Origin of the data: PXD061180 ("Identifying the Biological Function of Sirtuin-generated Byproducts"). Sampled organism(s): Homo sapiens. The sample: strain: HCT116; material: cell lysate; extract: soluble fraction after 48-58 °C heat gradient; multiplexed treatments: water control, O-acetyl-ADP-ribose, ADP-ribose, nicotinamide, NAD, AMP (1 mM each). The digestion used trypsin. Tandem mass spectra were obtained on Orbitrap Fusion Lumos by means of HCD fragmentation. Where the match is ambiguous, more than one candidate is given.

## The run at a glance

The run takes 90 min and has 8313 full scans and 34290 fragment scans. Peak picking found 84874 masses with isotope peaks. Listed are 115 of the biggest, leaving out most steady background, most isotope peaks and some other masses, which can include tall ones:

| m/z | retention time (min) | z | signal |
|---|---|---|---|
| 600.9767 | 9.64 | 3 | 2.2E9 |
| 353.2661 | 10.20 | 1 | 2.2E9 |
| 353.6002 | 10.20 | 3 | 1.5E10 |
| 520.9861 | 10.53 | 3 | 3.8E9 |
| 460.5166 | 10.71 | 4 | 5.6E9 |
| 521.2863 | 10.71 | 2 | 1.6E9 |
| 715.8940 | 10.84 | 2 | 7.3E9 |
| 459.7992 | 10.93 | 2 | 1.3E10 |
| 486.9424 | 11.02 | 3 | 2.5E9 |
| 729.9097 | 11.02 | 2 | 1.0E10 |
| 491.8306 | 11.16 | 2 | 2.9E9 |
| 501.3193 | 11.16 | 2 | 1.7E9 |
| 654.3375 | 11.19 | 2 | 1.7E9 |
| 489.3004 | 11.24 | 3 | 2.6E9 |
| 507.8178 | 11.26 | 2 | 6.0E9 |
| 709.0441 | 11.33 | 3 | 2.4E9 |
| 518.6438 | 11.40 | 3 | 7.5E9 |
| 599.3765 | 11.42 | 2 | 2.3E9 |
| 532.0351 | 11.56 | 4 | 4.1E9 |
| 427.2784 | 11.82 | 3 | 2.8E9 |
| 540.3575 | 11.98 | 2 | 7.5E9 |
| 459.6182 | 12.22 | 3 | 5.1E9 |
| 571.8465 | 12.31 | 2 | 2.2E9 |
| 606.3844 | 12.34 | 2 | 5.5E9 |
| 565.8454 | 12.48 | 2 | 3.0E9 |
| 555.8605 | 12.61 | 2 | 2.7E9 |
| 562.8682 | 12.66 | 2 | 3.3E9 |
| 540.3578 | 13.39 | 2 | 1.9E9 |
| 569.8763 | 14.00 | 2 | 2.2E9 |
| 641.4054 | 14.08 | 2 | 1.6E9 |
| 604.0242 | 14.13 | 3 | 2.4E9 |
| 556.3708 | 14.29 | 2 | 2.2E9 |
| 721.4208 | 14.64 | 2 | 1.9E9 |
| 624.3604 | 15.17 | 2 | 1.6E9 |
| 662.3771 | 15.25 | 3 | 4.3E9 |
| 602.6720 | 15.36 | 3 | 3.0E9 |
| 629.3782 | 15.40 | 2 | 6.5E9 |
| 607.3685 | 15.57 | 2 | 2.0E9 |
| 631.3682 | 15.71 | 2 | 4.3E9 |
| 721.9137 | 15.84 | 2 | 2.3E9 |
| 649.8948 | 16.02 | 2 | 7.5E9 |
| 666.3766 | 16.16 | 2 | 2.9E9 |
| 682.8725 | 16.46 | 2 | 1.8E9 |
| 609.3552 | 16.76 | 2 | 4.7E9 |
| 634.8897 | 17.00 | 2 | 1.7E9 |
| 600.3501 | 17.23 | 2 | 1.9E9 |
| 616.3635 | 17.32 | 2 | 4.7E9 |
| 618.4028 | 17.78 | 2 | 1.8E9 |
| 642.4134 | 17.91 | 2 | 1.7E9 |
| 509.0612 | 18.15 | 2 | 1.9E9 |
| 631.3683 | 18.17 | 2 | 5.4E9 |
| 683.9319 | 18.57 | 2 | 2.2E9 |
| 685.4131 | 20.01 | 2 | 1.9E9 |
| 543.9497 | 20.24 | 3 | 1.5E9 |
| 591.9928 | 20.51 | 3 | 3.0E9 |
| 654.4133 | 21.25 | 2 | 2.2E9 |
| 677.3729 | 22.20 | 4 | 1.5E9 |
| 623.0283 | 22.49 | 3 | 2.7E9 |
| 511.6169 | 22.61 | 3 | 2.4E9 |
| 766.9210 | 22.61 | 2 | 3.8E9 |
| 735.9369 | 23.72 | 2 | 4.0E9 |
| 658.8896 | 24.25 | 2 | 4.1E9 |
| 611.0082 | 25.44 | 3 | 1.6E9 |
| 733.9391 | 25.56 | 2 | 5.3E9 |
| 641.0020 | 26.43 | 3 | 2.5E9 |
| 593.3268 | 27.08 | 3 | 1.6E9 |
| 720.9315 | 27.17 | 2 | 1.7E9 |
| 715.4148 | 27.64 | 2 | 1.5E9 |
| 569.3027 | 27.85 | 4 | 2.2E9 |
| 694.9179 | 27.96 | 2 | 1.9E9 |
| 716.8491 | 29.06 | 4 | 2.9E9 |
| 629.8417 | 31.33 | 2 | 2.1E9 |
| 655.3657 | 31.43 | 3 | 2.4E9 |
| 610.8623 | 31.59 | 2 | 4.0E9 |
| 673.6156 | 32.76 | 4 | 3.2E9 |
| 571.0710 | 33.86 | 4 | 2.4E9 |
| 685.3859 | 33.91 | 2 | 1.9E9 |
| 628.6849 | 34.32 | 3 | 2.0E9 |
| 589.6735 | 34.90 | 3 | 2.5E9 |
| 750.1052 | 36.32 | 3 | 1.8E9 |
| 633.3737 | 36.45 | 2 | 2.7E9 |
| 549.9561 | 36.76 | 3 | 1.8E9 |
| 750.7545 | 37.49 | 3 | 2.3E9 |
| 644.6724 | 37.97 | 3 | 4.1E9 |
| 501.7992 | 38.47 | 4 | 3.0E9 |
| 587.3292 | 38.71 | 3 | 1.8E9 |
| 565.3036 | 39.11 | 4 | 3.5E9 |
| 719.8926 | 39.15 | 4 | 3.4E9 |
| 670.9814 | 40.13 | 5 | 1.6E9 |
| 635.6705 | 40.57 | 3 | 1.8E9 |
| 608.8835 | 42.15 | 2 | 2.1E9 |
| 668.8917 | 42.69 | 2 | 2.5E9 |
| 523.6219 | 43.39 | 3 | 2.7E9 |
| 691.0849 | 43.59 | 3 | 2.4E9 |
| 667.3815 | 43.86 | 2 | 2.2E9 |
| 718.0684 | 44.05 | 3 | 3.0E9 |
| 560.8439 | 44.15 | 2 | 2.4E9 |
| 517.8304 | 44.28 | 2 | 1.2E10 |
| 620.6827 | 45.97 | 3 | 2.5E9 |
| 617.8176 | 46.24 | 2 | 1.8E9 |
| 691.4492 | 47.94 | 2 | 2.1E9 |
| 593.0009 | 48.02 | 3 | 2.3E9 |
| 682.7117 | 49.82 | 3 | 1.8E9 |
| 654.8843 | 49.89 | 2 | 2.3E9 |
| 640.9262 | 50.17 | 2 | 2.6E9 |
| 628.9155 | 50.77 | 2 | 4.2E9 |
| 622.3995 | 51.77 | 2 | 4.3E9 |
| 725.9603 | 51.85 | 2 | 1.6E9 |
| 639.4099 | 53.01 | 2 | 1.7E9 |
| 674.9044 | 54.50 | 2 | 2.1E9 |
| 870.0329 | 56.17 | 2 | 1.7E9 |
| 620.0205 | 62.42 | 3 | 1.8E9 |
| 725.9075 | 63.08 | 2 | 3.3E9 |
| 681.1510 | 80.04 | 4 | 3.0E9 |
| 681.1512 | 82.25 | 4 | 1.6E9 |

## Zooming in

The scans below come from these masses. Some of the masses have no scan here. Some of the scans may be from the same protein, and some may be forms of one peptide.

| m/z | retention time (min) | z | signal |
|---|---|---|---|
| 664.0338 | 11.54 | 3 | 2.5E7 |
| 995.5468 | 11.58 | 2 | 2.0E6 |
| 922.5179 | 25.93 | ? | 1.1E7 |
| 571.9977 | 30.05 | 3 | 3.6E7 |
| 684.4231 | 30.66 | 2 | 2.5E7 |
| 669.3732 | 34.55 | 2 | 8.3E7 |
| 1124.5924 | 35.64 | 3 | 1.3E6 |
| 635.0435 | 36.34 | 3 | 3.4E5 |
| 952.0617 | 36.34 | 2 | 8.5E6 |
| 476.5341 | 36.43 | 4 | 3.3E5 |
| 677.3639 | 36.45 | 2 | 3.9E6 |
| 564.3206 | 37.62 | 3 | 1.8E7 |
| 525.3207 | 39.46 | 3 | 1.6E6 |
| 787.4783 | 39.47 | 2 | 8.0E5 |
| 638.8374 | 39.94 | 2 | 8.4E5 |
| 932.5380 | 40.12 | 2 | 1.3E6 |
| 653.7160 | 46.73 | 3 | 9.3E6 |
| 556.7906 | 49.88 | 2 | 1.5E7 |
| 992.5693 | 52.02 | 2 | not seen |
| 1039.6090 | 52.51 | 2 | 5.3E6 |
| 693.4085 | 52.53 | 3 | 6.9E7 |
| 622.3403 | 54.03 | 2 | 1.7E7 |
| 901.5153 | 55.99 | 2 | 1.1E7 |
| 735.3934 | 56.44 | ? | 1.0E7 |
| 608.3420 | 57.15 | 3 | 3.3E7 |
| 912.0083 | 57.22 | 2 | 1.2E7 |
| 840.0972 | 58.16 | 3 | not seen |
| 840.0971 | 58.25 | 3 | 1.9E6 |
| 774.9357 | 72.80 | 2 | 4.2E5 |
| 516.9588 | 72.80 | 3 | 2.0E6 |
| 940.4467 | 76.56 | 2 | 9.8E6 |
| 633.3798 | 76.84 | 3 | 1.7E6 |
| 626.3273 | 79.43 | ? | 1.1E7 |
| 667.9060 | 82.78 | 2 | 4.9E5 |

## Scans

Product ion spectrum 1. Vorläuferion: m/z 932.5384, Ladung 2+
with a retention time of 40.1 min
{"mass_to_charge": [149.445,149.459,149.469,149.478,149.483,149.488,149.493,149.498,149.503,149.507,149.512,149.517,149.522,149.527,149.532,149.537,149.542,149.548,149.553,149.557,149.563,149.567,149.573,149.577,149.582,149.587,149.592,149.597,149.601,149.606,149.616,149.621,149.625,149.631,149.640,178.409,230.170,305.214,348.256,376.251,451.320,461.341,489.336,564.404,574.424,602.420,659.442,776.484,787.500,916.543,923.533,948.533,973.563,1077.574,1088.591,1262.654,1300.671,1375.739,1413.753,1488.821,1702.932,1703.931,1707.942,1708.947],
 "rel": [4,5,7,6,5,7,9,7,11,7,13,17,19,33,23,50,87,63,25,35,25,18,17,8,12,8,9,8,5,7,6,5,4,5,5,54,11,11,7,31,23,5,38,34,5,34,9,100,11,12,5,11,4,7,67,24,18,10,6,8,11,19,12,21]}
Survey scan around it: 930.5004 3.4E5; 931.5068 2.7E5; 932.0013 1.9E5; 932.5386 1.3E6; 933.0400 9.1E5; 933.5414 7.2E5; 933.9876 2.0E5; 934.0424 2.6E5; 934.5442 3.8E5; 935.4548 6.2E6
Annotated peaks:
m/z 776.484: y4+
m/z 1088.591: b8+
m/z 489.336: b2+
m/z 602.420: b3+
m/z 564.404: y2+
m/z 376.251: b1+
m/z 1262.654: y9+
m/z 451.320: y1+
m/z 1300.671: b10+
m/z 916.543: b6+
m/z 787.500: b5+
m/z 948.533: y6+
m/z 305.214: cleaved tag
m/z 1375.739: y10+
m/z 659.442: b4+
m/z 1488.821: y11+
m/z 1077.574: y7+
m/z 348.256: a1+
m/z 1413.753: b11+
m/z 923.533: precursor-H2O++
m/z 461.341: a2+
m/z 574.424: a3+
m/z 973.563: b7+
Interpretation: (tmtpro)-ALIGQEGDPDLK(tmtpro)
Est. probability: 99%
Protein: General transcription factor 3C polypeptide 1 (GTF3C1, Q12789)

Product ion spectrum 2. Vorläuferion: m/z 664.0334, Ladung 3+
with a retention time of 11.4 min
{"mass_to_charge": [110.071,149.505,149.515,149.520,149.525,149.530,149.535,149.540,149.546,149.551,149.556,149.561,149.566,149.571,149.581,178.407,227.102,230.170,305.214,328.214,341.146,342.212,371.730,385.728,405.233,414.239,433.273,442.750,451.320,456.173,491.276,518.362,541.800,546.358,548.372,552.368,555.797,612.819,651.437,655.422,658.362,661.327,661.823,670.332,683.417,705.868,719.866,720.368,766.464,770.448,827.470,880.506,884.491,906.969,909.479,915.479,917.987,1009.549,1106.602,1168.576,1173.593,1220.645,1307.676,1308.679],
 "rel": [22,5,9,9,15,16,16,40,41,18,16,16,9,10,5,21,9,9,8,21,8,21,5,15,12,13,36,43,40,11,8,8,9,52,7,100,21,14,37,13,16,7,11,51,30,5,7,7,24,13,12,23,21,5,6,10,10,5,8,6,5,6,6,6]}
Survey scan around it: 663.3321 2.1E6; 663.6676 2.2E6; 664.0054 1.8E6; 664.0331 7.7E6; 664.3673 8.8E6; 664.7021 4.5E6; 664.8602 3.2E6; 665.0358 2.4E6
Annotated peaks:
m/z 552.368: y2+
m/z 546.358: b2+
m/z 670.332: b10++
m/z 442.750: b6++
m/z 451.320: y1+
m/z 651.437: y3+
m/z 433.273: b1+
m/z 683.417: b3+
m/z 766.464: y4+
m/z 880.506: y5+
m/z 110.071: H immonium
m/z 555.797: b8++
m/z 342.212: b3++
m/z 884.491: b6+
m/z 658.362: precursor-NH3+++
m/z 385.728: b4++
m/z 612.819: b9++
m/z 414.239: b5++
m/z 655.422: a3+
m/z 770.448: b4+
m/z 827.470: b5+
m/z 405.233: b5-H2O++
m/z 661.823: b10-NH3++
m/z 456.173: internal PEND
m/z 227.102: internal PE
m/z 341.146: internal PEN
m/z 518.362: a2+
m/z 491.276: b7++
m/z 305.214: cleaved tag
m/z 1106.602: y7+
m/z 720.368: b11++ M+1
m/z 719.866: b11++
m/z 661.327: b10-H2O++
m/z 1220.645: y9+
m/z 1308.679: y10+ M+1
m/z 1307.676: y10+
m/z 1009.549: y6+
Interpretation: (tmtpro)-QLHSGGPENDVTK(tmtpro)
Est. probability: 99%
Protein: Small kinetochore-associated protein (KNSTRN, Q9Y448)

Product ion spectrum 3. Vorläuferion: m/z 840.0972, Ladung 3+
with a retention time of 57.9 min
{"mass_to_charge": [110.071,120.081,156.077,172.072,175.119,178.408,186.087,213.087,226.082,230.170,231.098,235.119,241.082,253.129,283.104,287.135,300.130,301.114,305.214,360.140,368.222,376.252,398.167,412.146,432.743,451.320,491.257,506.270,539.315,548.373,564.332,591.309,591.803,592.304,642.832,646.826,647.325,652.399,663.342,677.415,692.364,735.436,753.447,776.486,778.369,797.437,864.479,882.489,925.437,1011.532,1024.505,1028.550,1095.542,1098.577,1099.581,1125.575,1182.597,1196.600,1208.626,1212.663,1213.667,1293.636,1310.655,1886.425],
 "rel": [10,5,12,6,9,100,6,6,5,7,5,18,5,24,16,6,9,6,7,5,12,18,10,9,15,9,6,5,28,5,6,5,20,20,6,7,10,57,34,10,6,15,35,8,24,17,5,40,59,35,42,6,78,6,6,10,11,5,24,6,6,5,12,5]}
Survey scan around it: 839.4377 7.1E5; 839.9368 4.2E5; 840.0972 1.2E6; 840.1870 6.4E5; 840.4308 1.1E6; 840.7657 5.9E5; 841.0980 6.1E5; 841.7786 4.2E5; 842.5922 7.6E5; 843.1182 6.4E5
Annotated peaks:
m/z 1095.542: y10+
m/z 925.437: y8+
m/z 652.399: b3+
m/z 1024.505: y9+
m/z 882.489: b5+
m/z 1011.532: b6+
m/z 753.447: b4+
m/z 663.342: y6+
m/z 539.315: b2+
m/z 1208.626: y11+
m/z 778.369: y7+
m/z 592.304: y5+
m/z 376.252: b1+
m/z 283.104: internal ENG-H2O
m/z 735.436: b4-H2O+
m/z 1310.655: b9+
m/z 1182.597: b8+
m/z 1125.575: b7+
m/z 300.130: internal NGQ
m/z 175.119: y1+
m/z 305.214: cleaved tag
m/z 172.072: internal NG
m/z 186.087: internal GQ
m/z 213.087: internal TE-H2O
m/z 491.257: y4+
m/z 301.114: internal ENG
m/z 287.135: internal ATN
m/z 1293.636: b9-NH3+
m/z 360.140: internal TEE
m/z 864.479: b5-H2O+
m/z 120.081: F immonium
m/z 231.098: internal TE
Interpretation: (tmtpro)-AYLTEENGQIAVFDATNTTR
Est. probability: 99%
Protein: 6-phosphofructo-2-kinase/fructose-2,6-bisphosphatase 2 (PFKFB2, O60825)

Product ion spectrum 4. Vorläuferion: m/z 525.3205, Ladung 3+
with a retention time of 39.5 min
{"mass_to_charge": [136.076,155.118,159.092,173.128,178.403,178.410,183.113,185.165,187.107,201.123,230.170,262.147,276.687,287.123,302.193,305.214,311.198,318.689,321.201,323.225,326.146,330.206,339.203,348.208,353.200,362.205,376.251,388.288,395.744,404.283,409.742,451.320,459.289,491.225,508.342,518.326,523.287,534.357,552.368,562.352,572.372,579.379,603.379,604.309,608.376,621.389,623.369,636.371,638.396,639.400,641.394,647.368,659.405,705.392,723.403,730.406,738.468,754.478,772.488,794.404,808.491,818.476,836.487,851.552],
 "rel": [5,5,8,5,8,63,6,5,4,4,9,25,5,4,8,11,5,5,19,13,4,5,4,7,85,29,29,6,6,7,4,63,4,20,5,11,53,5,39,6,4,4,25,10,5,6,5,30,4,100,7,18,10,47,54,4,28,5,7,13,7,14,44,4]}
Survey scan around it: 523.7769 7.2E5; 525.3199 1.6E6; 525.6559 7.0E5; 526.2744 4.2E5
Annotated peaks:
m/z 639.400: y3+
m/z 451.320: y1+
m/z 723.403: b4+
m/z 523.287: b2+
m/z 705.392: b4-H2O+
m/z 836.487: b5+
m/z 552.368: y2+
m/z 636.371: b3+
m/z 376.251: b1+
m/z 738.468: y4+
m/z 818.476: b5-H2O+
m/z 305.214: cleaved tag
m/z 659.405: b4-CH4SO+
m/z 808.491: a5+
m/z 772.488: b5-CH4SO+
m/z 621.389: y3-H2O+
m/z 183.113: internal LS-H2O
m/z 534.357: y2-H2O+
m/z 608.376: a3+
m/z 173.128: internal LS-CO
m/z 276.687: y2++
m/z 311.198: y3-H2O++
m/z 187.107: internal VS
m/z 459.289: b2-CH4SO+
m/z 572.372: b3-CH4SO+
m/z 851.552: y5+
m/z 201.123: internal LS
Interpretation: (tmtpro)-AM(ox)LSLVSTK(tmtpro)
Est. probability: 99%
Protein: Receptor-type tyrosine-protein phosphatase gamma (PTPRG, P23470)

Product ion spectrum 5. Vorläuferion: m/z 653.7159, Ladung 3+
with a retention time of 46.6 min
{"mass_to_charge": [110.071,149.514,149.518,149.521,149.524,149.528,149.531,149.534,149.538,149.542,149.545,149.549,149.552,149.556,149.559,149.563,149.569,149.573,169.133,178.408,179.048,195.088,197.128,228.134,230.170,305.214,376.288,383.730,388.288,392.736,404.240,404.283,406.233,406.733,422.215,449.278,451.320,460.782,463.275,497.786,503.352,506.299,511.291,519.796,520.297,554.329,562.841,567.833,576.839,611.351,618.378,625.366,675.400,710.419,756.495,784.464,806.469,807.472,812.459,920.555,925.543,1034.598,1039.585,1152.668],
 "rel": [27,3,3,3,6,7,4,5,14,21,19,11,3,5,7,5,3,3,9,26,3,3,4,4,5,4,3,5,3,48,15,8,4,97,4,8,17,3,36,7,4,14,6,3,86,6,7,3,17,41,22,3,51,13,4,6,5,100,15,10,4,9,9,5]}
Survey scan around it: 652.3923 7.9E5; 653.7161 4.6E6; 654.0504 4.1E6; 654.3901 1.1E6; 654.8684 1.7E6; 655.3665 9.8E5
Annotated peaks:
m/z 807.472: y4+
m/z 406.733: b5++
m/z 520.297: b7++
m/z 675.400: b4+
m/z 611.351: y2+
m/z 463.275: b6++
m/z 110.071: H immonium
m/z 618.378: b3+
m/z 576.839: b8++
m/z 451.320: y1+
m/z 404.240: y4++
m/z 812.459: b5+
m/z 710.419: y3+
m/z 920.555: y5+
m/z 1034.598: y6+
m/z 1039.585: b7+
m/z 169.133: internal PV-CO
m/z 404.283: b1+
m/z 784.464: a5+
m/z 511.291: b7-H2O++
m/z 1152.668: b8+
m/z 228.134: internal LN
m/z 503.352: b2+
m/z 197.128: internal PV
m/z 925.543: b6+
m/z 305.214: cleaved tag
m/z 422.215: internal GHLN
m/z 460.782: y5++
m/z 195.088: internal GH
m/z 567.833: b8-H2O++
m/z 376.288: a1+
m/z 625.366: b9++
Interpretation: (tmtpro)-VVDGHLNLPVC(cam)K(tmtpro)
Est. probability: 99%
Protein: General transcription factor 3C polypeptide 1 (GTF3C1, Q12789)

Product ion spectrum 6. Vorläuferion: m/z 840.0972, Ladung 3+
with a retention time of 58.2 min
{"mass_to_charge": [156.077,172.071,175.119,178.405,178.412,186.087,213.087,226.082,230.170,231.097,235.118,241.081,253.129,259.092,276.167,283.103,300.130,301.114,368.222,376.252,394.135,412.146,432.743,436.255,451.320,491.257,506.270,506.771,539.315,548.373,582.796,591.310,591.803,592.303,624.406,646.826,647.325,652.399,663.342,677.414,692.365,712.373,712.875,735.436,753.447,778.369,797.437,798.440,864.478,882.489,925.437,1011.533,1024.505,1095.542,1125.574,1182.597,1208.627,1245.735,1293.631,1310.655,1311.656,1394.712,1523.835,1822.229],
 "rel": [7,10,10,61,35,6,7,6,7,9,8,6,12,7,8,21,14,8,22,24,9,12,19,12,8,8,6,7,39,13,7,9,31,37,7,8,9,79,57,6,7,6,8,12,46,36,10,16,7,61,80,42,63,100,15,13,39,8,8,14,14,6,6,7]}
Same precursor as scan 3 and at about the same time. Recurring here: that scan's y4+, y5+, y6+, y7+, y8+, y9+, y10+ and y11+.
Annotated peaks:
m/z 1095.542: y10+
m/z 925.437: y8+
m/z 652.399: b3+
m/z 1024.505: y9+
m/z 882.489: b5+
m/z 663.342: y6+
m/z 753.447: b4+
m/z 1011.533: b6+
m/z 1208.627: y11+
m/z 539.315: b2+
m/z 592.303: y5+
m/z 778.369: y7+
m/z 376.252: b1+
m/z 283.103: internal ENG-H2O
m/z 1125.574: b7+
m/z 1311.656: b9+ M+1
m/z 300.130: internal NGQ
m/z 1310.655: b9+
m/z 1182.597: b8+
m/z 735.436: b4-H2O+
m/z 175.119: y1+
m/z 172.071: internal NG
m/z 231.097: internal TE
m/z 301.114: internal ENG
m/z 1293.631: b9-NH3+
m/z 491.257: y4+
m/z 276.167: y2+
m/z 213.087: internal TE-H2O
m/z 259.092: internal EE
m/z 624.406: a3+
m/z 864.478: b5-H2O+
m/z 241.081: internal EE-H2O
m/z 186.087: internal GQ
Interpretation: (tmtpro)-AYLTEENGQIAVFDATNTTR
Est. probability: 99%
Protein: 6-phosphofructo-2-kinase/fructose-2,6-bisphosphatase 2 (PFKFB2, O60825)

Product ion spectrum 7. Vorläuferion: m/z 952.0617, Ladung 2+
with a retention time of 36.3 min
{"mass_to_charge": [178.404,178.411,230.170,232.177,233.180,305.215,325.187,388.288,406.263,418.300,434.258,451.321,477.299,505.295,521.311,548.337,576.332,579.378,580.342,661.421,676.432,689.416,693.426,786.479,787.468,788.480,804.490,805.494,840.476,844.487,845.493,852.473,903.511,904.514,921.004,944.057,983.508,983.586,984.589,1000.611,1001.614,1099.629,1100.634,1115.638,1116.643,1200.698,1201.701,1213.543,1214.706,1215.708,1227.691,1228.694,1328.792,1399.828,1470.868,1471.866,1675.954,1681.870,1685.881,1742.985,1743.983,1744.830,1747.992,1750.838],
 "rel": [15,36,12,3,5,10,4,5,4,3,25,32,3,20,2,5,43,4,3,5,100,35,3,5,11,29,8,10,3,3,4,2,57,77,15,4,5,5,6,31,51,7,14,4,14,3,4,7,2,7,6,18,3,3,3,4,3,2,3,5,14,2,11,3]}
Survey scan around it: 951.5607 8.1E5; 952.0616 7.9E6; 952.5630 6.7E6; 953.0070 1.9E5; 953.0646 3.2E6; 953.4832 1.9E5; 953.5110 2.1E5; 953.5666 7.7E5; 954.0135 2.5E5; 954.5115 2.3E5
Annotated peaks:
m/z 676.432: y3+
m/z 903.511: b6+
m/z 576.332: b3+
m/z 689.416: b4+
m/z 451.321: y1+
m/z 1000.611: y6+
m/z 788.480: b5+
m/z 434.258: b1+
m/z 505.295: b2+
m/z 787.468: y4-NH3+
m/z 305.215: cleaved tag
m/z 804.490: y4+
m/z 1099.629: b8+
m/z 1227.691: b9+
m/z 661.421: a4+
m/z 548.337: a3+
m/z 786.479: y4-H2O+
m/z 983.586: y6-NH3+
m/z 579.378: y2+
m/z 406.263: a1+
m/z 1115.638: y7+
m/z 325.187: internal PVQ
m/z 477.299: a2+
m/z 1214.706: y8+
Interpretation: (tmtpro)-EAAIVDPVQPQK(tmtpro)
Est. probability: 99%
Protein: Hydroxyacylglutathione hydrolase, mitochondrial (HAGH, Q16775)

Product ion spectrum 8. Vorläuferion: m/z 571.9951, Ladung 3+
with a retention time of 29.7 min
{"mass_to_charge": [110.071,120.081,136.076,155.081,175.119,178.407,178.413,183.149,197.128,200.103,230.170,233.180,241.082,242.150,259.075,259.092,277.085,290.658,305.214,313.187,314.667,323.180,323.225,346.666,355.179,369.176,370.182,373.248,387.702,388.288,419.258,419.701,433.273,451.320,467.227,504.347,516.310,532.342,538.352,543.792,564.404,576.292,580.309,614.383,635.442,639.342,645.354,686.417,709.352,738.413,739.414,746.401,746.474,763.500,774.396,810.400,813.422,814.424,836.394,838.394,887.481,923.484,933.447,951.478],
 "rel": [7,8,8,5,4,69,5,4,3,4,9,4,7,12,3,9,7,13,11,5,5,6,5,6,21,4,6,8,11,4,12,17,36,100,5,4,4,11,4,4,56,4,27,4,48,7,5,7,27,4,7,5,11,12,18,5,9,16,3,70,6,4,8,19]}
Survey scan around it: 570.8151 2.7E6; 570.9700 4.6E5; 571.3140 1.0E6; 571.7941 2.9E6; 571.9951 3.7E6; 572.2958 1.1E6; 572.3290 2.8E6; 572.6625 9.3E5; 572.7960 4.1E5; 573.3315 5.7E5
Annotated peaks:
m/z 451.320: y1+
m/z 838.394: b4+
m/z 564.404: y2+
m/z 635.442: y3+
m/z 433.273: b1+
m/z 709.352: b3+
m/z 580.309: b2+
m/z 951.478: b5+
m/z 774.396: b4-CH4SO+
m/z 763.500: y4+
m/z 242.150: internal LQ
m/z 305.214: cleaved tag
m/z 746.474: y4-NH3+
m/z 259.092: internal EE
m/z 277.085: internal M(ox)E
m/z 241.082: internal EE-H2O
m/z 887.481: b5-CH4SO+
m/z 810.400: a4+
m/z 645.354: b3-CH4SO+
m/z 313.187: internal LQA
m/z 516.310: b2-CH4SO+
m/z 200.103: internal QA
m/z 923.484: a5+
m/z 259.075: internal M(ox)E-H2O
Interpretation: (tmtpro)-QM(ox)EELQALK(tmtpro)
Est. probability: 99%
Protein: Small kinetochore-associated protein (KNSTRN, Q9Y448)

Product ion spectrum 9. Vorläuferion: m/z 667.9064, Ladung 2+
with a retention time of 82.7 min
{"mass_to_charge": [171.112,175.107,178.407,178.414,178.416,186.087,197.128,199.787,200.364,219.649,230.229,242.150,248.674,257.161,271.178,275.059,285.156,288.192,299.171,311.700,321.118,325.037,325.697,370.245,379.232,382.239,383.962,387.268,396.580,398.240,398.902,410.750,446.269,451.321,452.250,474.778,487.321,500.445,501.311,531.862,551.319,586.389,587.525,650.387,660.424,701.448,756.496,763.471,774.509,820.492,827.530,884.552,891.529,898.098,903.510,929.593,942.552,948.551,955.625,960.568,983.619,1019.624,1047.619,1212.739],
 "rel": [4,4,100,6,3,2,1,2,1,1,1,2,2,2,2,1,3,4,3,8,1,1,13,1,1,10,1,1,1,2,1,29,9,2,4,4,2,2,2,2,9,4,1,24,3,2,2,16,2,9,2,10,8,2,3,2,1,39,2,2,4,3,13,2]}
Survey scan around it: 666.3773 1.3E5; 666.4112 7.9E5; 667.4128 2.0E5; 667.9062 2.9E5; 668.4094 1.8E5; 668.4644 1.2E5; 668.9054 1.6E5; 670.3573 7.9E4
Annotated peaks:
m/z 948.551: b7+
m/z 650.387: b3+
m/z 763.471: b4+
m/z 1047.619: b8+
m/z 884.552: b7-CH4SO+
m/z 820.492: b5+
m/z 551.319: b2+
m/z 891.529: b6+
m/z 586.389: b3-CH4SO+
m/z 175.107: y2+
m/z 288.192: y3+
m/z 983.619: b8-CH4SO+
m/z 452.250: b1+
m/z 1019.624: a8+
m/z 285.156: internal GAGV
m/z 299.171: internal IGAG
m/z 827.530: b6-CH4SO+
m/z 487.321: b2-CH4SO+
m/z 186.087: internal GAG
m/z 756.496: b5-CH4SO+
m/z 242.150: internal IGA
Interpretation: (tmtpro)-M(ox)VVIGAGVIGV
Est. probability: 99%
Protein: Dihydrolipoyl dehydrogenase, mitochondrial (DLD, P09622)

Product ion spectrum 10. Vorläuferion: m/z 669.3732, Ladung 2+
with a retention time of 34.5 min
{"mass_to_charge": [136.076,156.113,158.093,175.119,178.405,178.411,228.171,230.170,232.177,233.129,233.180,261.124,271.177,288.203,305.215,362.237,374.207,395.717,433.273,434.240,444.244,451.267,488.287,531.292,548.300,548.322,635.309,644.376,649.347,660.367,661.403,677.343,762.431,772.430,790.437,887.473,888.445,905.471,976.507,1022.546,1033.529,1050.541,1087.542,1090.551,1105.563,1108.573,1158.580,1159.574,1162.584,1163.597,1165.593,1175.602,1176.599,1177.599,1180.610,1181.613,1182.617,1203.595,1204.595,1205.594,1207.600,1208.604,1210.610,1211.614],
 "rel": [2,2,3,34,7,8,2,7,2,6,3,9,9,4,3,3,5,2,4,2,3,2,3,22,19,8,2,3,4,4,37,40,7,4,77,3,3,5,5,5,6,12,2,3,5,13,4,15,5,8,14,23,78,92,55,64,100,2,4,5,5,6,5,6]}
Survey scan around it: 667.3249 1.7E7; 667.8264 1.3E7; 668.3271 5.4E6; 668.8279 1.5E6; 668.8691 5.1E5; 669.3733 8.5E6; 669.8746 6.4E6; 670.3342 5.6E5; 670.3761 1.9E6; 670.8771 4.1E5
Annotated peaks:
m/z 677.343: b4+
m/z 661.403: y5+
m/z 175.119: y1+
m/z 531.292: y4-NH3+
m/z 548.300: b3+
m/z 1050.541: b7+
m/z 271.177: y2-NH3+
m/z 548.322: y4+
m/z 374.207: internal LPY
m/z 905.471: y7+
m/z 976.507: y8+
m/z 1022.546: a7+
m/z 660.367: precursor-H2O++
m/z 288.203: y2+
m/z 433.273: b2+
m/z 649.347: a4+
m/z 362.237: b1+
m/z 887.473: b6+
m/z 158.093: y1-NH3+
m/z 644.376: y5-NH3+
m/z 305.215: cleaved tag
m/z 888.445: y7-NH3+
m/z 434.240: y3-NH3+
m/z 451.267: y3+
m/z 136.076: Y immonium
Interpretation: (tmtpro)-GADELPYLR
Est. probability: 99%
Protein: 6-phosphofructo-2-kinase/fructose-2,6-bisphosphatase 2 (PFKFB2, O60825)

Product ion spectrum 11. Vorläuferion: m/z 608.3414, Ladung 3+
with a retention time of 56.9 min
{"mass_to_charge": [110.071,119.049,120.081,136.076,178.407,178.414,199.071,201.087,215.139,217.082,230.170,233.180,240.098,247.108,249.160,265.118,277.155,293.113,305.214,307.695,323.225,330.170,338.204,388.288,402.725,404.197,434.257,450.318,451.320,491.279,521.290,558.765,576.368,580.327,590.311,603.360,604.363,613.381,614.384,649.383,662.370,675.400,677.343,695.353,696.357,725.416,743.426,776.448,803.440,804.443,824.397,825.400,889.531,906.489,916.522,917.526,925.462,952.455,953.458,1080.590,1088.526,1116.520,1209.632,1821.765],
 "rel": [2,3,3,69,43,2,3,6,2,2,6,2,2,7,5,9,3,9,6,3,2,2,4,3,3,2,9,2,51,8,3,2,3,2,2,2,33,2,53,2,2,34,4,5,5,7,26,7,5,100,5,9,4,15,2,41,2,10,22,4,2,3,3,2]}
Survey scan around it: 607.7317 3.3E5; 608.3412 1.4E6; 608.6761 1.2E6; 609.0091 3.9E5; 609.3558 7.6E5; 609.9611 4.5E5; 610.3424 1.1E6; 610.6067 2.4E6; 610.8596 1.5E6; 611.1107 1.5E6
Annotated peaks:
m/z 804.443: b5+
m/z 136.076: Y immonium
m/z 614.384: y2+
m/z 451.320: y1+
m/z 917.526: b6+
m/z 675.400: b4+
m/z 604.363: b3+
m/z 743.426: y3+
m/z 906.489: y4+
m/z 293.113: internal YE
m/z 434.257: b1+
m/z 265.118: internal YE-CO
m/z 491.279: b2+
m/z 725.416: y3-H2O+
m/z 776.448: a5+
m/z 201.087: internal AE
m/z 305.214: cleaved tag
m/z 249.160: internal LY-CO
m/z 1080.590: b7+
m/z 889.531: a6+
m/z 576.368: a3+
m/z 307.695: y2++
m/z 1209.632: b8+
m/z 277.155: internal LY
Interpretation: (tmtpro)-EGLAELYEYK(tmtpro)
Est. probability: 99%
Protein: Cytoskeleton-associated protein 5 (CKAP5, Q14008)

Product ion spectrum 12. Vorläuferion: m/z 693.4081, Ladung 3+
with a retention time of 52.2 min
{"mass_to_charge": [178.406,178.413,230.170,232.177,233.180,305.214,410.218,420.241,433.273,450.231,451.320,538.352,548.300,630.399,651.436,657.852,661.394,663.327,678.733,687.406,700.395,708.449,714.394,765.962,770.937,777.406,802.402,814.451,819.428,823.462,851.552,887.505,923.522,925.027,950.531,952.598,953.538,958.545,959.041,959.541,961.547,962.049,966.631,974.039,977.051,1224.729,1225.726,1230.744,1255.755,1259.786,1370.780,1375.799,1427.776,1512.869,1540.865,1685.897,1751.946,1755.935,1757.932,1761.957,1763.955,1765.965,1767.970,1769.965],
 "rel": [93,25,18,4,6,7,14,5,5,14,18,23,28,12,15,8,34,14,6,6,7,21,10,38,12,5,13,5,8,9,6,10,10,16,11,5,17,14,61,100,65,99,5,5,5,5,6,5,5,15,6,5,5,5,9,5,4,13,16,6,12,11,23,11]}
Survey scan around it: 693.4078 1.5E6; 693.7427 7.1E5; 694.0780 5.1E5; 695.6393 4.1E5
Annotated peaks:
m/z 765.962: y11++
m/z 548.300: b2+
m/z 538.352: y2+
m/z 708.449: y10++
m/z 451.320: y1+
m/z 1259.786: y9+
m/z 651.436: y3+
m/z 450.231: b5-NH3++
m/z 663.327: b3+
m/z 410.218: b4++
m/z 802.402: b4-NH3+
m/z 770.937: b11++
m/z 630.399: y9++
m/z 714.394: b10++
m/z 1540.865: b11+
m/z 657.852: b9++
m/z 819.428: b4+
m/z 305.214: cleaved tag
m/z 851.552: y5+
m/z 687.406: precursor-H2O+++
m/z 1512.869: a11+
m/z 814.451: b12++
m/z 1427.776: b10+
m/z 952.598: y6+
m/z 433.273: b1+
Interpretation: (tmtpro)-QDDRPPLTSLLSK(tmtpro)
Est. probability: 99%
Protein: Cytoskeleton-associated protein 5 (CKAP5, Q14008)

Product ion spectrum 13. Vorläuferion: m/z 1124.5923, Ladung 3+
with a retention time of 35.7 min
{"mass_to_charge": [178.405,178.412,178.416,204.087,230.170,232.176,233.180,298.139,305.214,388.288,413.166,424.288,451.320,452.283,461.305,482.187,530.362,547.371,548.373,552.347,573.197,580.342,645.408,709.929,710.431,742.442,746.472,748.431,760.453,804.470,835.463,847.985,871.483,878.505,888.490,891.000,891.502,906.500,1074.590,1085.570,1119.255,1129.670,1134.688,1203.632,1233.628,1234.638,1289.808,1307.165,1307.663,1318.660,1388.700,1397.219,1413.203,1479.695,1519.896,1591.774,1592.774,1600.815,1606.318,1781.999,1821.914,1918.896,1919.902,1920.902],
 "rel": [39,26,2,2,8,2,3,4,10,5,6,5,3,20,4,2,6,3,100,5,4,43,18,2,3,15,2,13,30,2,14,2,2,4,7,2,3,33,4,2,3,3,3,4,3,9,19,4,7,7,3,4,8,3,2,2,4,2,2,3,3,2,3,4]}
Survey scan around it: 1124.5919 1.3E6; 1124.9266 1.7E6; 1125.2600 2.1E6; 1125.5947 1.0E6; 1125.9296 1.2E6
Annotated peaks:
m/z 548.373: y2+
m/z 580.342: b2+
m/z 906.500: b6+
m/z 760.453: y4+
m/z 452.283: b1+
m/z 1289.808: y6+
m/z 645.408: y6++
m/z 742.442: y4-H2O+
m/z 835.463: b5+
m/z 748.431: b4+
m/z 305.214: cleaved tag
m/z 888.490: b6-H2O+
m/z 1318.660: b10+
m/z 530.362: y2-H2O+
m/z 413.166: internal PAED
m/z 424.288: a1+
m/z 552.347: a2+
m/z 573.197: internal PAEDC(cam)
m/z 298.139: internal PAE
m/z 1074.590: b8+
m/z 878.505: a6+
m/z 1203.632: b9+
m/z 1592.774: b12+ M+1
m/z 1233.628: y17++
m/z 891.502: y11++ M+1
m/z 451.320: y1+
m/z 710.431: y7++ M+1
m/z 891.000: y11++
m/z 709.929: y7++
m/z 1591.774: b12+
m/z 1519.896: y8+
Interpretation: (tmtpro)-FQPASAPAEDC(cam)ISSSTEPK(tmtpro)PDPK(tmtpro)
Est. probability: 99%
Protein: Cytoskeleton-associated protein 5 (CKAP5, Q14008)

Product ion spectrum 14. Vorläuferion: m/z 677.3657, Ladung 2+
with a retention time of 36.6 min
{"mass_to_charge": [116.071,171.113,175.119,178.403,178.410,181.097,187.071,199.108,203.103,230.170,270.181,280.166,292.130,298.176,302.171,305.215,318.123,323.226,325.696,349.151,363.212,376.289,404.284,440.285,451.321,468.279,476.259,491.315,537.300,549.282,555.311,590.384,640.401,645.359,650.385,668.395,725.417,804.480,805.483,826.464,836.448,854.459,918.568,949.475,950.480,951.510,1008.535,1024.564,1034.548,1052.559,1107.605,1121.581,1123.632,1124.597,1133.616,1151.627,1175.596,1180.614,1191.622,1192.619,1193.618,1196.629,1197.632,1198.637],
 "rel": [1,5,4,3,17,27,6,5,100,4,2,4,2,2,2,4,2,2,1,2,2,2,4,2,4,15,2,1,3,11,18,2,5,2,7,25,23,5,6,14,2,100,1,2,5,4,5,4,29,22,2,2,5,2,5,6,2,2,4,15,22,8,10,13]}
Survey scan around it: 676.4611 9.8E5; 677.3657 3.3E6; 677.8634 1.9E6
Annotated peaks:
m/z 203.103: y2+
m/z 854.459: b5+
m/z 1034.548: b7-H2O+
m/z 181.097: internal PT-H2O
m/z 668.395: b3+
m/z 725.417: b4+
m/z 1052.559: b7+
m/z 555.311: b2+
m/z 468.279: b1+
m/z 826.464: a5+
m/z 650.385: b3-H2O+
m/z 1151.627: b8+
m/z 187.071: internal GE
m/z 1123.632: a8+
m/z 199.108: internal PT
m/z 1133.616: b8-H2O+
m/z 171.113: internal IG
m/z 640.401: a3+
m/z 280.166: internal PTV-H2O
m/z 1024.564: a7+
m/z 305.215: cleaved tag
m/z 951.510: b6+
m/z 537.300: b2-H2O+
m/z 836.448: b5-H2O+
m/z 440.285: a1+
m/z 302.171: y3+
m/z 298.176: internal PTV
Interpretation: (tmtpro)-YSIGEPTVPS
Est. probability: 99%
Protein: Hydroxyacylglutathione hydrolase, mitochondrial (HAGH, Q16775)

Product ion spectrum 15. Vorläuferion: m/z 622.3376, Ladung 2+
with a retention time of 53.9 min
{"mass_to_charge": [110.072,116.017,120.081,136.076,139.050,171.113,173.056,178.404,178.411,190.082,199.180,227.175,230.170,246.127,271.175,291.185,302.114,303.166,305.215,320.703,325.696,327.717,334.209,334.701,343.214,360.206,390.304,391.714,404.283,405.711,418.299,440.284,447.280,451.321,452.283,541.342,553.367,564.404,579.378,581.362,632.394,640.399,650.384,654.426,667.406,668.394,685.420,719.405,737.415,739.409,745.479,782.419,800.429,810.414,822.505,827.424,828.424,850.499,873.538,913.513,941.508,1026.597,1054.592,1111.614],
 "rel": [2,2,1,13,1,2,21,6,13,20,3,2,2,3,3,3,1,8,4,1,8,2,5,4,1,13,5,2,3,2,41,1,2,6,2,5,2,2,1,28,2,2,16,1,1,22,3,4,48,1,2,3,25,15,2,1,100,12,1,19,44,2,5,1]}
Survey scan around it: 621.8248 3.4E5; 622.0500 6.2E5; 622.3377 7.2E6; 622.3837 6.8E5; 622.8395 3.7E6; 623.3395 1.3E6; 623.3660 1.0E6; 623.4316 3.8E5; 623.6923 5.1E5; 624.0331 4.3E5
Annotated peaks:
m/z 828.424: b4+
m/z 941.508: b5+
m/z 418.299: b1+
m/z 581.362: b2+
m/z 800.429: a4+
m/z 668.394: b3+
m/z 173.056: y2-NH3+
m/z 190.082: y2+
m/z 913.513: a5+
m/z 650.384: b3-H2O+
m/z 810.414: b4-H2O+
m/z 136.076: Y immonium
m/z 303.166: y3+
m/z 1054.592: b6+
m/z 390.304: a1+
m/z 305.215: cleaved tag
m/z 199.180: internal II-CO
m/z 171.113: internal IG
m/z 553.367: a2+
m/z 1026.597: a6+
m/z 227.175: internal II
m/z 640.399: a3+
m/z 1111.614: b7+
Interpretation: (tmtpro)-LYSC(cam)IIGN
Est. probability: 99%
Protein: Cytoskeleton-associated protein 5 (CKAP5, Q14008)

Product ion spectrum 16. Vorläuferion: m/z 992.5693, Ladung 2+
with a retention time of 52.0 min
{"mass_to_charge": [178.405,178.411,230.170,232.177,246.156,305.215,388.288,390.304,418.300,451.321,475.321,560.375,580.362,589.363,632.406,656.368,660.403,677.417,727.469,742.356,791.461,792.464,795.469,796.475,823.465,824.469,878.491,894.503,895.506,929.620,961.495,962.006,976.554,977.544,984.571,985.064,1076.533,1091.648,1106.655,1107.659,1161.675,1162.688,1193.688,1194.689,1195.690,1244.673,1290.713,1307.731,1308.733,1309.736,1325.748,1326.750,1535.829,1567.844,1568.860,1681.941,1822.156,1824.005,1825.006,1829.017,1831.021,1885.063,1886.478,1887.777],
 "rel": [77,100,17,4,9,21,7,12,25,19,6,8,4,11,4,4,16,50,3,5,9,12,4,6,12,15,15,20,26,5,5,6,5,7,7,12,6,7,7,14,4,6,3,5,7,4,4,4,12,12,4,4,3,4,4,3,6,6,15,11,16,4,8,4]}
Annotated peaks:
m/z 677.417: y3+
m/z 418.300: b1+
m/z 305.215: cleaved tag
m/z 894.503: b6+
m/z 451.321: y1+
m/z 660.403: b4+
m/z 878.491: y5+
m/z 823.465: b5+
m/z 390.304: a1+
m/z 589.363: b3+
m/z 791.461: y4+
m/z 1106.655: b8+
m/z 475.321: b2+
m/z 976.554: b7-NH3+
m/z 795.469: a5+
m/z 632.406: a4+
m/z 1307.731: b10+
m/z 580.362: y2+
m/z 1161.675: y8+
m/z 1290.713: b10-NH3+
m/z 1193.688: b9+
Interpretation: (tmtpro)-IGNAYAVLSNPEK(tmtpro)
Est. probability: 99%
Protein: DnaJ homolog subfamily B member 14 (DNAJB14, Q8TBM8)

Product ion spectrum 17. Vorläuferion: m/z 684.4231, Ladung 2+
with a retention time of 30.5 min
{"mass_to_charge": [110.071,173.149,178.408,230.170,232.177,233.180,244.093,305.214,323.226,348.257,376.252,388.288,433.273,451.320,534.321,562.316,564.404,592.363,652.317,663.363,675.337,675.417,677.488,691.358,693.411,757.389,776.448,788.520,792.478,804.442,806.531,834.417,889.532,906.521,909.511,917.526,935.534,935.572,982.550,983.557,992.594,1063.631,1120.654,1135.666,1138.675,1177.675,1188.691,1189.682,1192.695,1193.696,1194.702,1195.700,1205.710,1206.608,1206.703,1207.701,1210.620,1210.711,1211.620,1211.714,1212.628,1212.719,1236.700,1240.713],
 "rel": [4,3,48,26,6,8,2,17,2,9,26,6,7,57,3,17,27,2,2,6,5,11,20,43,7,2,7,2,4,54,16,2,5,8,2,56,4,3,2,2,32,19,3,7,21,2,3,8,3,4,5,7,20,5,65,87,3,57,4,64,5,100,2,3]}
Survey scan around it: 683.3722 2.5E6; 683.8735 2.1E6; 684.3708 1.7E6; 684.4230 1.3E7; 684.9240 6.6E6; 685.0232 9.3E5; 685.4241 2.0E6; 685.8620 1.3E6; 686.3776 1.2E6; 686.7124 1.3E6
Annotated peaks:
m/z 451.320: y1+
m/z 917.526: b6+
m/z 804.442: b5+
m/z 691.358: b4+
m/z 992.594: y6+
m/z 564.404: y2+
m/z 376.252: b1+
m/z 677.488: y3+
m/z 562.316: b3+
m/z 305.214: cleaved tag
m/z 806.531: y4+
m/z 675.417: precursor-H2O++
m/z 348.257: a1+
m/z 776.448: a5+
m/z 433.273: b2+
m/z 663.363: a4+
m/z 889.532: a6+
m/z 534.321: a3+
m/z 935.572: y5+
m/z 788.520: y4-H2O+
Interpretation: (tmtpro)-AGEELLK(tmtpro)
Est. probability: 99%
Protein: Protein kinase C and casein kinase substrate in neurons protein 3 (PACSIN3, Q9UKS6)

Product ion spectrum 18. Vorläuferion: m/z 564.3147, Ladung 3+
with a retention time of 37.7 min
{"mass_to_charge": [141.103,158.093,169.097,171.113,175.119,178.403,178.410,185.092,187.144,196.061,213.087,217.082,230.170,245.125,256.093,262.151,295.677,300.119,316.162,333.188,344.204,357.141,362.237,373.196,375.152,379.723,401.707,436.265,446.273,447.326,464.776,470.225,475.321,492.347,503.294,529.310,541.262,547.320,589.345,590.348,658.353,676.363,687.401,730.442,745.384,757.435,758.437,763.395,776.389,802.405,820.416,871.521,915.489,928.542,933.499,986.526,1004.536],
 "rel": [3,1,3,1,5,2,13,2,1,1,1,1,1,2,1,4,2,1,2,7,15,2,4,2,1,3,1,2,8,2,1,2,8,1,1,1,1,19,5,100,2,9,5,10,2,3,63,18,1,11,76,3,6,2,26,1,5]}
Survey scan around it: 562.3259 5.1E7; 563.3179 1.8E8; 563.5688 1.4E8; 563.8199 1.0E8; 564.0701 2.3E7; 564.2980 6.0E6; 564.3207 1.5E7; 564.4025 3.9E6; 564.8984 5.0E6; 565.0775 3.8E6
Annotated peaks:
m/z 590.348: b3+
m/z 820.416: y8+
m/z 758.437: b5+
m/z 933.499: y9+
m/z 547.320: y5+
m/z 763.395: y7+
m/z 802.405: y8-H2O+
m/z 730.442: a5+
m/z 676.363: y6+
m/z 475.321: b2+
m/z 446.273: y4+
m/z 333.188: y3+
m/z 915.489: y9-H2O+
m/z 175.119: y1+
m/z 687.401: b4+
m/z 1004.536: y10+
m/z 262.151: y2+
m/z 362.237: b1+
m/z 871.521: b6+
m/z 169.097: internal PA
m/z 141.103: internal PA-CO
m/z 316.162: y3-NH3+
m/z 658.353: y6-H2O+
m/z 373.196: y7-H2O++
m/z 245.125: y2-NH3+
m/z 745.384: y7-H2O+
m/z 447.326: a2+
m/z 928.542: b7+
m/z 185.092: internal DP-CO
m/z 375.152: internal GSET
m/z 529.310: y5-H2O+
m/z 171.113: internal LG
m/z 217.082: internal SE
m/z 213.087: internal DP
m/z 401.707: y8-H2O++
m/z 986.526: y10-H2O+
m/z 158.093: y1-NH3+
Interpretation: (tmtpro)-GLDPALGSETLASR
Est. probability: 99%
Protein: Small kinetochore-associated protein (KNSTRN, Q9Y448)

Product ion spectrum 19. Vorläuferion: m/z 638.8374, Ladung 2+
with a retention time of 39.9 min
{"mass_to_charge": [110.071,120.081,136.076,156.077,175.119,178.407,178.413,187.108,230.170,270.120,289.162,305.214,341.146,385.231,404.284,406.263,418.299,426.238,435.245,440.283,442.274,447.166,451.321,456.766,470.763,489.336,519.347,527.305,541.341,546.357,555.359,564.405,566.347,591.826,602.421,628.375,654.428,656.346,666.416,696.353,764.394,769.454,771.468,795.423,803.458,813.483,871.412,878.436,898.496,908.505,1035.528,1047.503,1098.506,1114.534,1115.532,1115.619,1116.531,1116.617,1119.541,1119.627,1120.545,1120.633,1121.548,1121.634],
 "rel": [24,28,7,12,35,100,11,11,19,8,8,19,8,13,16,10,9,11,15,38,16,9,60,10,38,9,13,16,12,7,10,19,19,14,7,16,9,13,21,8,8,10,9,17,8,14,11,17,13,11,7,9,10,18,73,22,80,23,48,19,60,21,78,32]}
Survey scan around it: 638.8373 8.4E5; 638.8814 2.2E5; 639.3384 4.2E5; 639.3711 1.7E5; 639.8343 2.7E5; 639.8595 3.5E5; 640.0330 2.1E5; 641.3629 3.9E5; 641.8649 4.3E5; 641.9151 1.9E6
Annotated peaks:
m/z 175.119: y1+
m/z 120.081: F immonium
m/z 666.416: b3+
m/z 305.214: cleaved tag
m/z 813.483: b4+
m/z 519.347: b2+
m/z 871.412: y6+
m/z 406.263: b1+
m/z 447.166: y3-NH3+
Interpretation: (tmtpro)-TIFFC(cam)ER
Est. probability: 90%
Protein: Cadherin-1 (CDH1, P12830)

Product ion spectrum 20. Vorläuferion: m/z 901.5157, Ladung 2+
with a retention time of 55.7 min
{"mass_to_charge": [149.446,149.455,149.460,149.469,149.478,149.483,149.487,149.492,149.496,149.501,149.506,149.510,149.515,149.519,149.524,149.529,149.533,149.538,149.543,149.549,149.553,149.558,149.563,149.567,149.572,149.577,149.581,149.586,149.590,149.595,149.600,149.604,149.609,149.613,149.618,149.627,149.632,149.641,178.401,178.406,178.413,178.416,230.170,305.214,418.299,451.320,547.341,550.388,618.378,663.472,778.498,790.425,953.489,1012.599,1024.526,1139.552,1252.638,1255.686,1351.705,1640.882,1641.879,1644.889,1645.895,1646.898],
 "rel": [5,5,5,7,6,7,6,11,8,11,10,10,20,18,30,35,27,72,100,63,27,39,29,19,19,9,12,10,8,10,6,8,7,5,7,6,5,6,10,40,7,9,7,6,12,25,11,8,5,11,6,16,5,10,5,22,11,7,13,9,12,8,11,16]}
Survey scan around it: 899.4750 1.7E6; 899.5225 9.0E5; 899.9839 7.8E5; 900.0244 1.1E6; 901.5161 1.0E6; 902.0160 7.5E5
Annotated peaks:
m/z 451.320: y1+
m/z 1139.552: b8+
m/z 790.425: b5+
m/z 1351.705: b10+
m/z 418.299: b1+
m/z 547.341: b2+
m/z 663.472: y3+
m/z 1252.638: b9+
m/z 1012.599: y6+
m/z 550.388: y2+
m/z 1255.686: y9+
m/z 305.214: cleaved tag
m/z 778.498: y4+
m/z 618.378: b3+
m/z 953.489: b6+
m/z 1024.526: b7+
Interpretation: (tmtpro)-LEAGDYADLVK(tmtpro)
Est. probability: 99%
Protein: Cytoskeleton-associated protein 5 (CKAP5, Q14008)

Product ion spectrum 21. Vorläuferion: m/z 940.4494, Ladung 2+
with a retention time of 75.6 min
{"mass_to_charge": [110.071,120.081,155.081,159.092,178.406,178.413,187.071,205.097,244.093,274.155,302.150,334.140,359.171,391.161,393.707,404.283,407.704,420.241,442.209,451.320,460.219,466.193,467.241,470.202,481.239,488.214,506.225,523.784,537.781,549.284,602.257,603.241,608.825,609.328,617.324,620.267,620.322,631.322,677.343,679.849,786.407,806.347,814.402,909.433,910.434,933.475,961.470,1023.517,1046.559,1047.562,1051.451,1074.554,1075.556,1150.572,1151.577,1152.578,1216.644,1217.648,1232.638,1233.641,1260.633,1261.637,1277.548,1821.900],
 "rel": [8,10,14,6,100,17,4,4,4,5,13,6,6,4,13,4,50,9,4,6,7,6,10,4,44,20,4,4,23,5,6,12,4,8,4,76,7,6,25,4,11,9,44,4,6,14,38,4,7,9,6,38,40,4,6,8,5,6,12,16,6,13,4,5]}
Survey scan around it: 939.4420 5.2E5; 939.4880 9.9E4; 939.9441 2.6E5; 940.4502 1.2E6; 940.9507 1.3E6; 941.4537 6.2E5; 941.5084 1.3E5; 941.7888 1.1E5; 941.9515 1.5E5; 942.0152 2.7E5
Annotated peaks:
m/z 620.267: y6+
m/z 814.402: b5+
m/z 1075.556: b7+ M+1
m/z 1074.554: b7+
m/z 961.470: b6+
m/z 677.343: b4+
m/z 537.781: b7++
m/z 488.214: internal PGFGE
m/z 1233.641: a8+ M+1
m/z 933.475: a6+
m/z 302.150: internal PGF
m/z 1232.638: a8+
m/z 603.241: y6-NH3+
m/z 786.407: a5+
m/z 120.081: F immonium
m/z 806.347: y7+
m/z 420.241: b1+
m/z 110.071: H immonium
m/z 620.322: b3+
m/z 1046.559: a7+
m/z 334.140: internal FGE
m/z 1260.633: b8+
m/z 359.171: internal PGFG
m/z 159.092: W immonium
m/z 602.257: y6-H2O+
m/z 466.193: y4+
m/z 549.284: b2+
m/z 391.161: internal GFGE
m/z 244.093: y2-H2O+
Interpretation: (tmtpro)-DEAGHFLWPGFGEN
Est. probability: 99%
Protein: Phosphoenolpyruvate carboxykinase [GTP], mitochondrial (PCK2, Q16822)

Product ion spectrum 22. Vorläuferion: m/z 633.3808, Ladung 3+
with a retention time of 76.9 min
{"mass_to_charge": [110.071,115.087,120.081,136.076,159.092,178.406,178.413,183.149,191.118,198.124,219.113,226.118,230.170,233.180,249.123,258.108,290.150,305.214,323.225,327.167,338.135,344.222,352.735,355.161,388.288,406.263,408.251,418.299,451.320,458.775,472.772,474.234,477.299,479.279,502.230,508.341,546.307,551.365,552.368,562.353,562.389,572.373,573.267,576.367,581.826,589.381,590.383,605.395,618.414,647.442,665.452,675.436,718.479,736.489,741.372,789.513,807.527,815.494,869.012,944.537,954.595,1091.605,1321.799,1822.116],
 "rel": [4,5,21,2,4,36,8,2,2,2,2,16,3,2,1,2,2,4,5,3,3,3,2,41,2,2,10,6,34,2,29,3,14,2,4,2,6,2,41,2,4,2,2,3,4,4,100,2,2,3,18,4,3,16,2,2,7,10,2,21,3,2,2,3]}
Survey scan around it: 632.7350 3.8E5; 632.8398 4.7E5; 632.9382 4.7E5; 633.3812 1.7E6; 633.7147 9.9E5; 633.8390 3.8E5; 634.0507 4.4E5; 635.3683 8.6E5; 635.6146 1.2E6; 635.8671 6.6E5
Annotated peaks: -
Interpretation: no peptide assigned

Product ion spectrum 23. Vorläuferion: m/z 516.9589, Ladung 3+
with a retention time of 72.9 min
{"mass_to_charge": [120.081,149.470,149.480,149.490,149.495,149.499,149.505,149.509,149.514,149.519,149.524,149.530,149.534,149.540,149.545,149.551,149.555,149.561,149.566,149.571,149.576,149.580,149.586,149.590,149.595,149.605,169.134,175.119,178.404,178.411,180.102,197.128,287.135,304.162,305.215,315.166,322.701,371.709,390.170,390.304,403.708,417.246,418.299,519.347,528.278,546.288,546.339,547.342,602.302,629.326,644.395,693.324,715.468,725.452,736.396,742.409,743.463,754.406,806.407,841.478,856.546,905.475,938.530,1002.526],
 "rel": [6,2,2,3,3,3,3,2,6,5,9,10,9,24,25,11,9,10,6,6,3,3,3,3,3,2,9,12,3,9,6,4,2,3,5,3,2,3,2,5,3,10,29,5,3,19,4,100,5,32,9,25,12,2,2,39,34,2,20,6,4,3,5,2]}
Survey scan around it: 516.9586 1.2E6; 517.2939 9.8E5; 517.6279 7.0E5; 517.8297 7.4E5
Annotated peaks:
m/z 547.342: b2+
m/z 742.409: y6-CH4SO+
m/z 743.463: b4+
m/z 629.326: y5-CH4SO+
m/z 418.299: b1+
m/z 693.324: y5+
m/z 806.407: y6+
m/z 546.288: y4+
m/z 175.119: y1+
m/z 715.468: a4+
m/z 417.246: y3+
m/z 169.134: internal PV-CO
m/z 644.395: b3+
m/z 841.478: y7-CH4SO+
m/z 305.215: cleaved tag
m/z 519.347: a2+
m/z 390.304: a1+
m/z 938.530: y8-CH4SO+
m/z 197.128: internal PV
m/z 856.546: b5+
m/z 528.278: y4-H2O+
m/z 304.162: y2+
m/z 371.709: y6-CH4SO++
m/z 905.475: y7+
m/z 403.708: y6++
m/z 725.452: b4-H2O+
m/z 390.170: internal IM(ox)E
m/z 287.135: y2-NH3+
m/z 1002.526: y8+
Interpretation: (tmtpro)-LEPVIM(ox)ELER
Est. probability: 99%
Protein: 6-phosphofructo-2-kinase/fructose-2,6-bisphosphatase 2 (PFKFB2, O60825) (or a close relative)

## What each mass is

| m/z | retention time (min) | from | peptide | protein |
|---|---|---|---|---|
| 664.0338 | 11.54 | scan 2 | (tmtpro)-QLHSGGPENDVTK(tmtpro) | KNSTRN |
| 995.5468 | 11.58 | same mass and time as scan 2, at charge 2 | (tmtpro)-QLHSGGPENDVTK(tmtpro) | KNSTRN |
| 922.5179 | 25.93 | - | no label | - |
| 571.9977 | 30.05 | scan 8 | (tmtpro)-QM(ox)EELQALK(tmtpro) | KNSTRN |
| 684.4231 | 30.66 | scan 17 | (tmtpro)-AGEELLK(tmtpro) | PACSIN3 |
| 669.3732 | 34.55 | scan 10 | (tmtpro)-GADELPYLR | PFKFB2 |
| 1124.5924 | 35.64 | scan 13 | (tmtpro)-FQPASAPAEDC(cam)ISSSTEPK(tmtpro)PDPK(tmtpro) | CKAP5 |
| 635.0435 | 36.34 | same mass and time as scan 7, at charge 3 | (tmtpro)-EAAIVDPVQPQK(tmtpro) | HAGH |
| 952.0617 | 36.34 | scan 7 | (tmtpro)-EAAIVDPVQPQK(tmtpro) | HAGH |
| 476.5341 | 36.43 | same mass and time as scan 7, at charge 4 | (tmtpro)-EAAIVDPVQPQK(tmtpro) | HAGH |
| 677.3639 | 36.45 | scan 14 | (tmtpro)-YSIGEPTVPS | HAGH |
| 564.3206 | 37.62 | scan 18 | (tmtpro)-GLDPALGSETLASR | KNSTRN |
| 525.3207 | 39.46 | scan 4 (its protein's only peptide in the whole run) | (tmtpro)-AM(ox)LSLVSTK(tmtpro) | PTPRG (rests on one peptide) |
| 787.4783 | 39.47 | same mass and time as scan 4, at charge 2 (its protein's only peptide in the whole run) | (tmtpro)-AM(ox)LSLVSTK(tmtpro) | PTPRG (rests on one peptide) |
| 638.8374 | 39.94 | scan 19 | (tmtpro)-TIFFC(cam)ER | CDH1 |
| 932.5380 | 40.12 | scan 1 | (tmtpro)-ALIGQEGDPDLK(tmtpro) | GTF3C1 |
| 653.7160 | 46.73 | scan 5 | (tmtpro)-VVDGHLNLPVC(cam)K(tmtpro) | GTF3C1 |
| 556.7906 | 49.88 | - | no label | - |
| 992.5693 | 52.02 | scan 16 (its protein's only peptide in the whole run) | (tmtpro)-IGNAYAVLSNPEK(tmtpro) | DNAJB14 (rests on one peptide) |
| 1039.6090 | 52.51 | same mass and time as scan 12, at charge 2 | (tmtpro)-QDDRPPLTSLLSK(tmtpro) | CKAP5 |
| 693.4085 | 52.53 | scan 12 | (tmtpro)-QDDRPPLTSLLSK(tmtpro) | CKAP5 |
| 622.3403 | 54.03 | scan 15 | (tmtpro)-LYSC(cam)IIGN | CKAP5 |
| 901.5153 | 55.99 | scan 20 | (tmtpro)-LEAGDYADLVK(tmtpro) | CKAP5 |
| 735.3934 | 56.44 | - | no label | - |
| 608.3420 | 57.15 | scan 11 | (tmtpro)-EGLAELYEYK(tmtpro) | CKAP5 |
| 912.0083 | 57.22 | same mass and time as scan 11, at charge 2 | (tmtpro)-EGLAELYEYK(tmtpro) | CKAP5 |
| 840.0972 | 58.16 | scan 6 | (tmtpro)-AYLTEENGQIAVFDATNTTR | PFKFB2 |
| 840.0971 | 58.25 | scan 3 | (tmtpro)-AYLTEENGQIAVFDATNTTR | PFKFB2 |
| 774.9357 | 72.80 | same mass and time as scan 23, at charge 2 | (tmtpro)-LEPVIM(ox)ELER | PFKFB2 (or a close relative) |
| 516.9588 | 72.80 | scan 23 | (tmtpro)-LEPVIM(ox)ELER | PFKFB2 (or a close relative) |
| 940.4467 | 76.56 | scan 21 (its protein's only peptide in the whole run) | (tmtpro)-DEAGHFLWPGFGEN | PCK2 (rests on one peptide) |
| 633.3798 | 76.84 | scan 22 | no label | - |
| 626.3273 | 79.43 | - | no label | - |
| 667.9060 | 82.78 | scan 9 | (tmtpro)-M(ox)VVIGAGVIGV | DLD |

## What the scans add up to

- Scans 1 and 5: 2 peptides of General transcription factor 3C polypeptide 1 (GTF3C1, Q12789). These scans cover residues 161-172 and 1989-2000 of its 2109 residues.
- Scans 2, 8 and 18: 3 peptides of Small kinetochore-associated protein (KNSTRN, Q9Y448). These scans cover residues 125-137, 225-238 and 269-277 of its 316 residues.
- Scans 3, 6, 10 and 23: 3 peptides of 6-phosphofructo-2-kinase/fructose-2,6-bisphosphatase 2 (PFKFB2, O60825). These scans cover residues 115-134, 373-382 and 406-414 of its 505 residues. 1 of the peptides could also come from a close relative.
- Scans 7 and 14: 2 peptides of Hydroxyacylglutathione hydrolase, mitochondrial (HAGH, Q16775). These scans cover residues 72-83 and 252-261 of its 308 residues.
- Scans 11, 12, 13, 15 and 20: 5 peptides of Cytoskeleton-associated protein 5 (CKAP5, Q14008). These scans cover residues 312-322, 1103-1125, 1613-1620, 1848-1857 and 1953-1965 of its 2032 residues.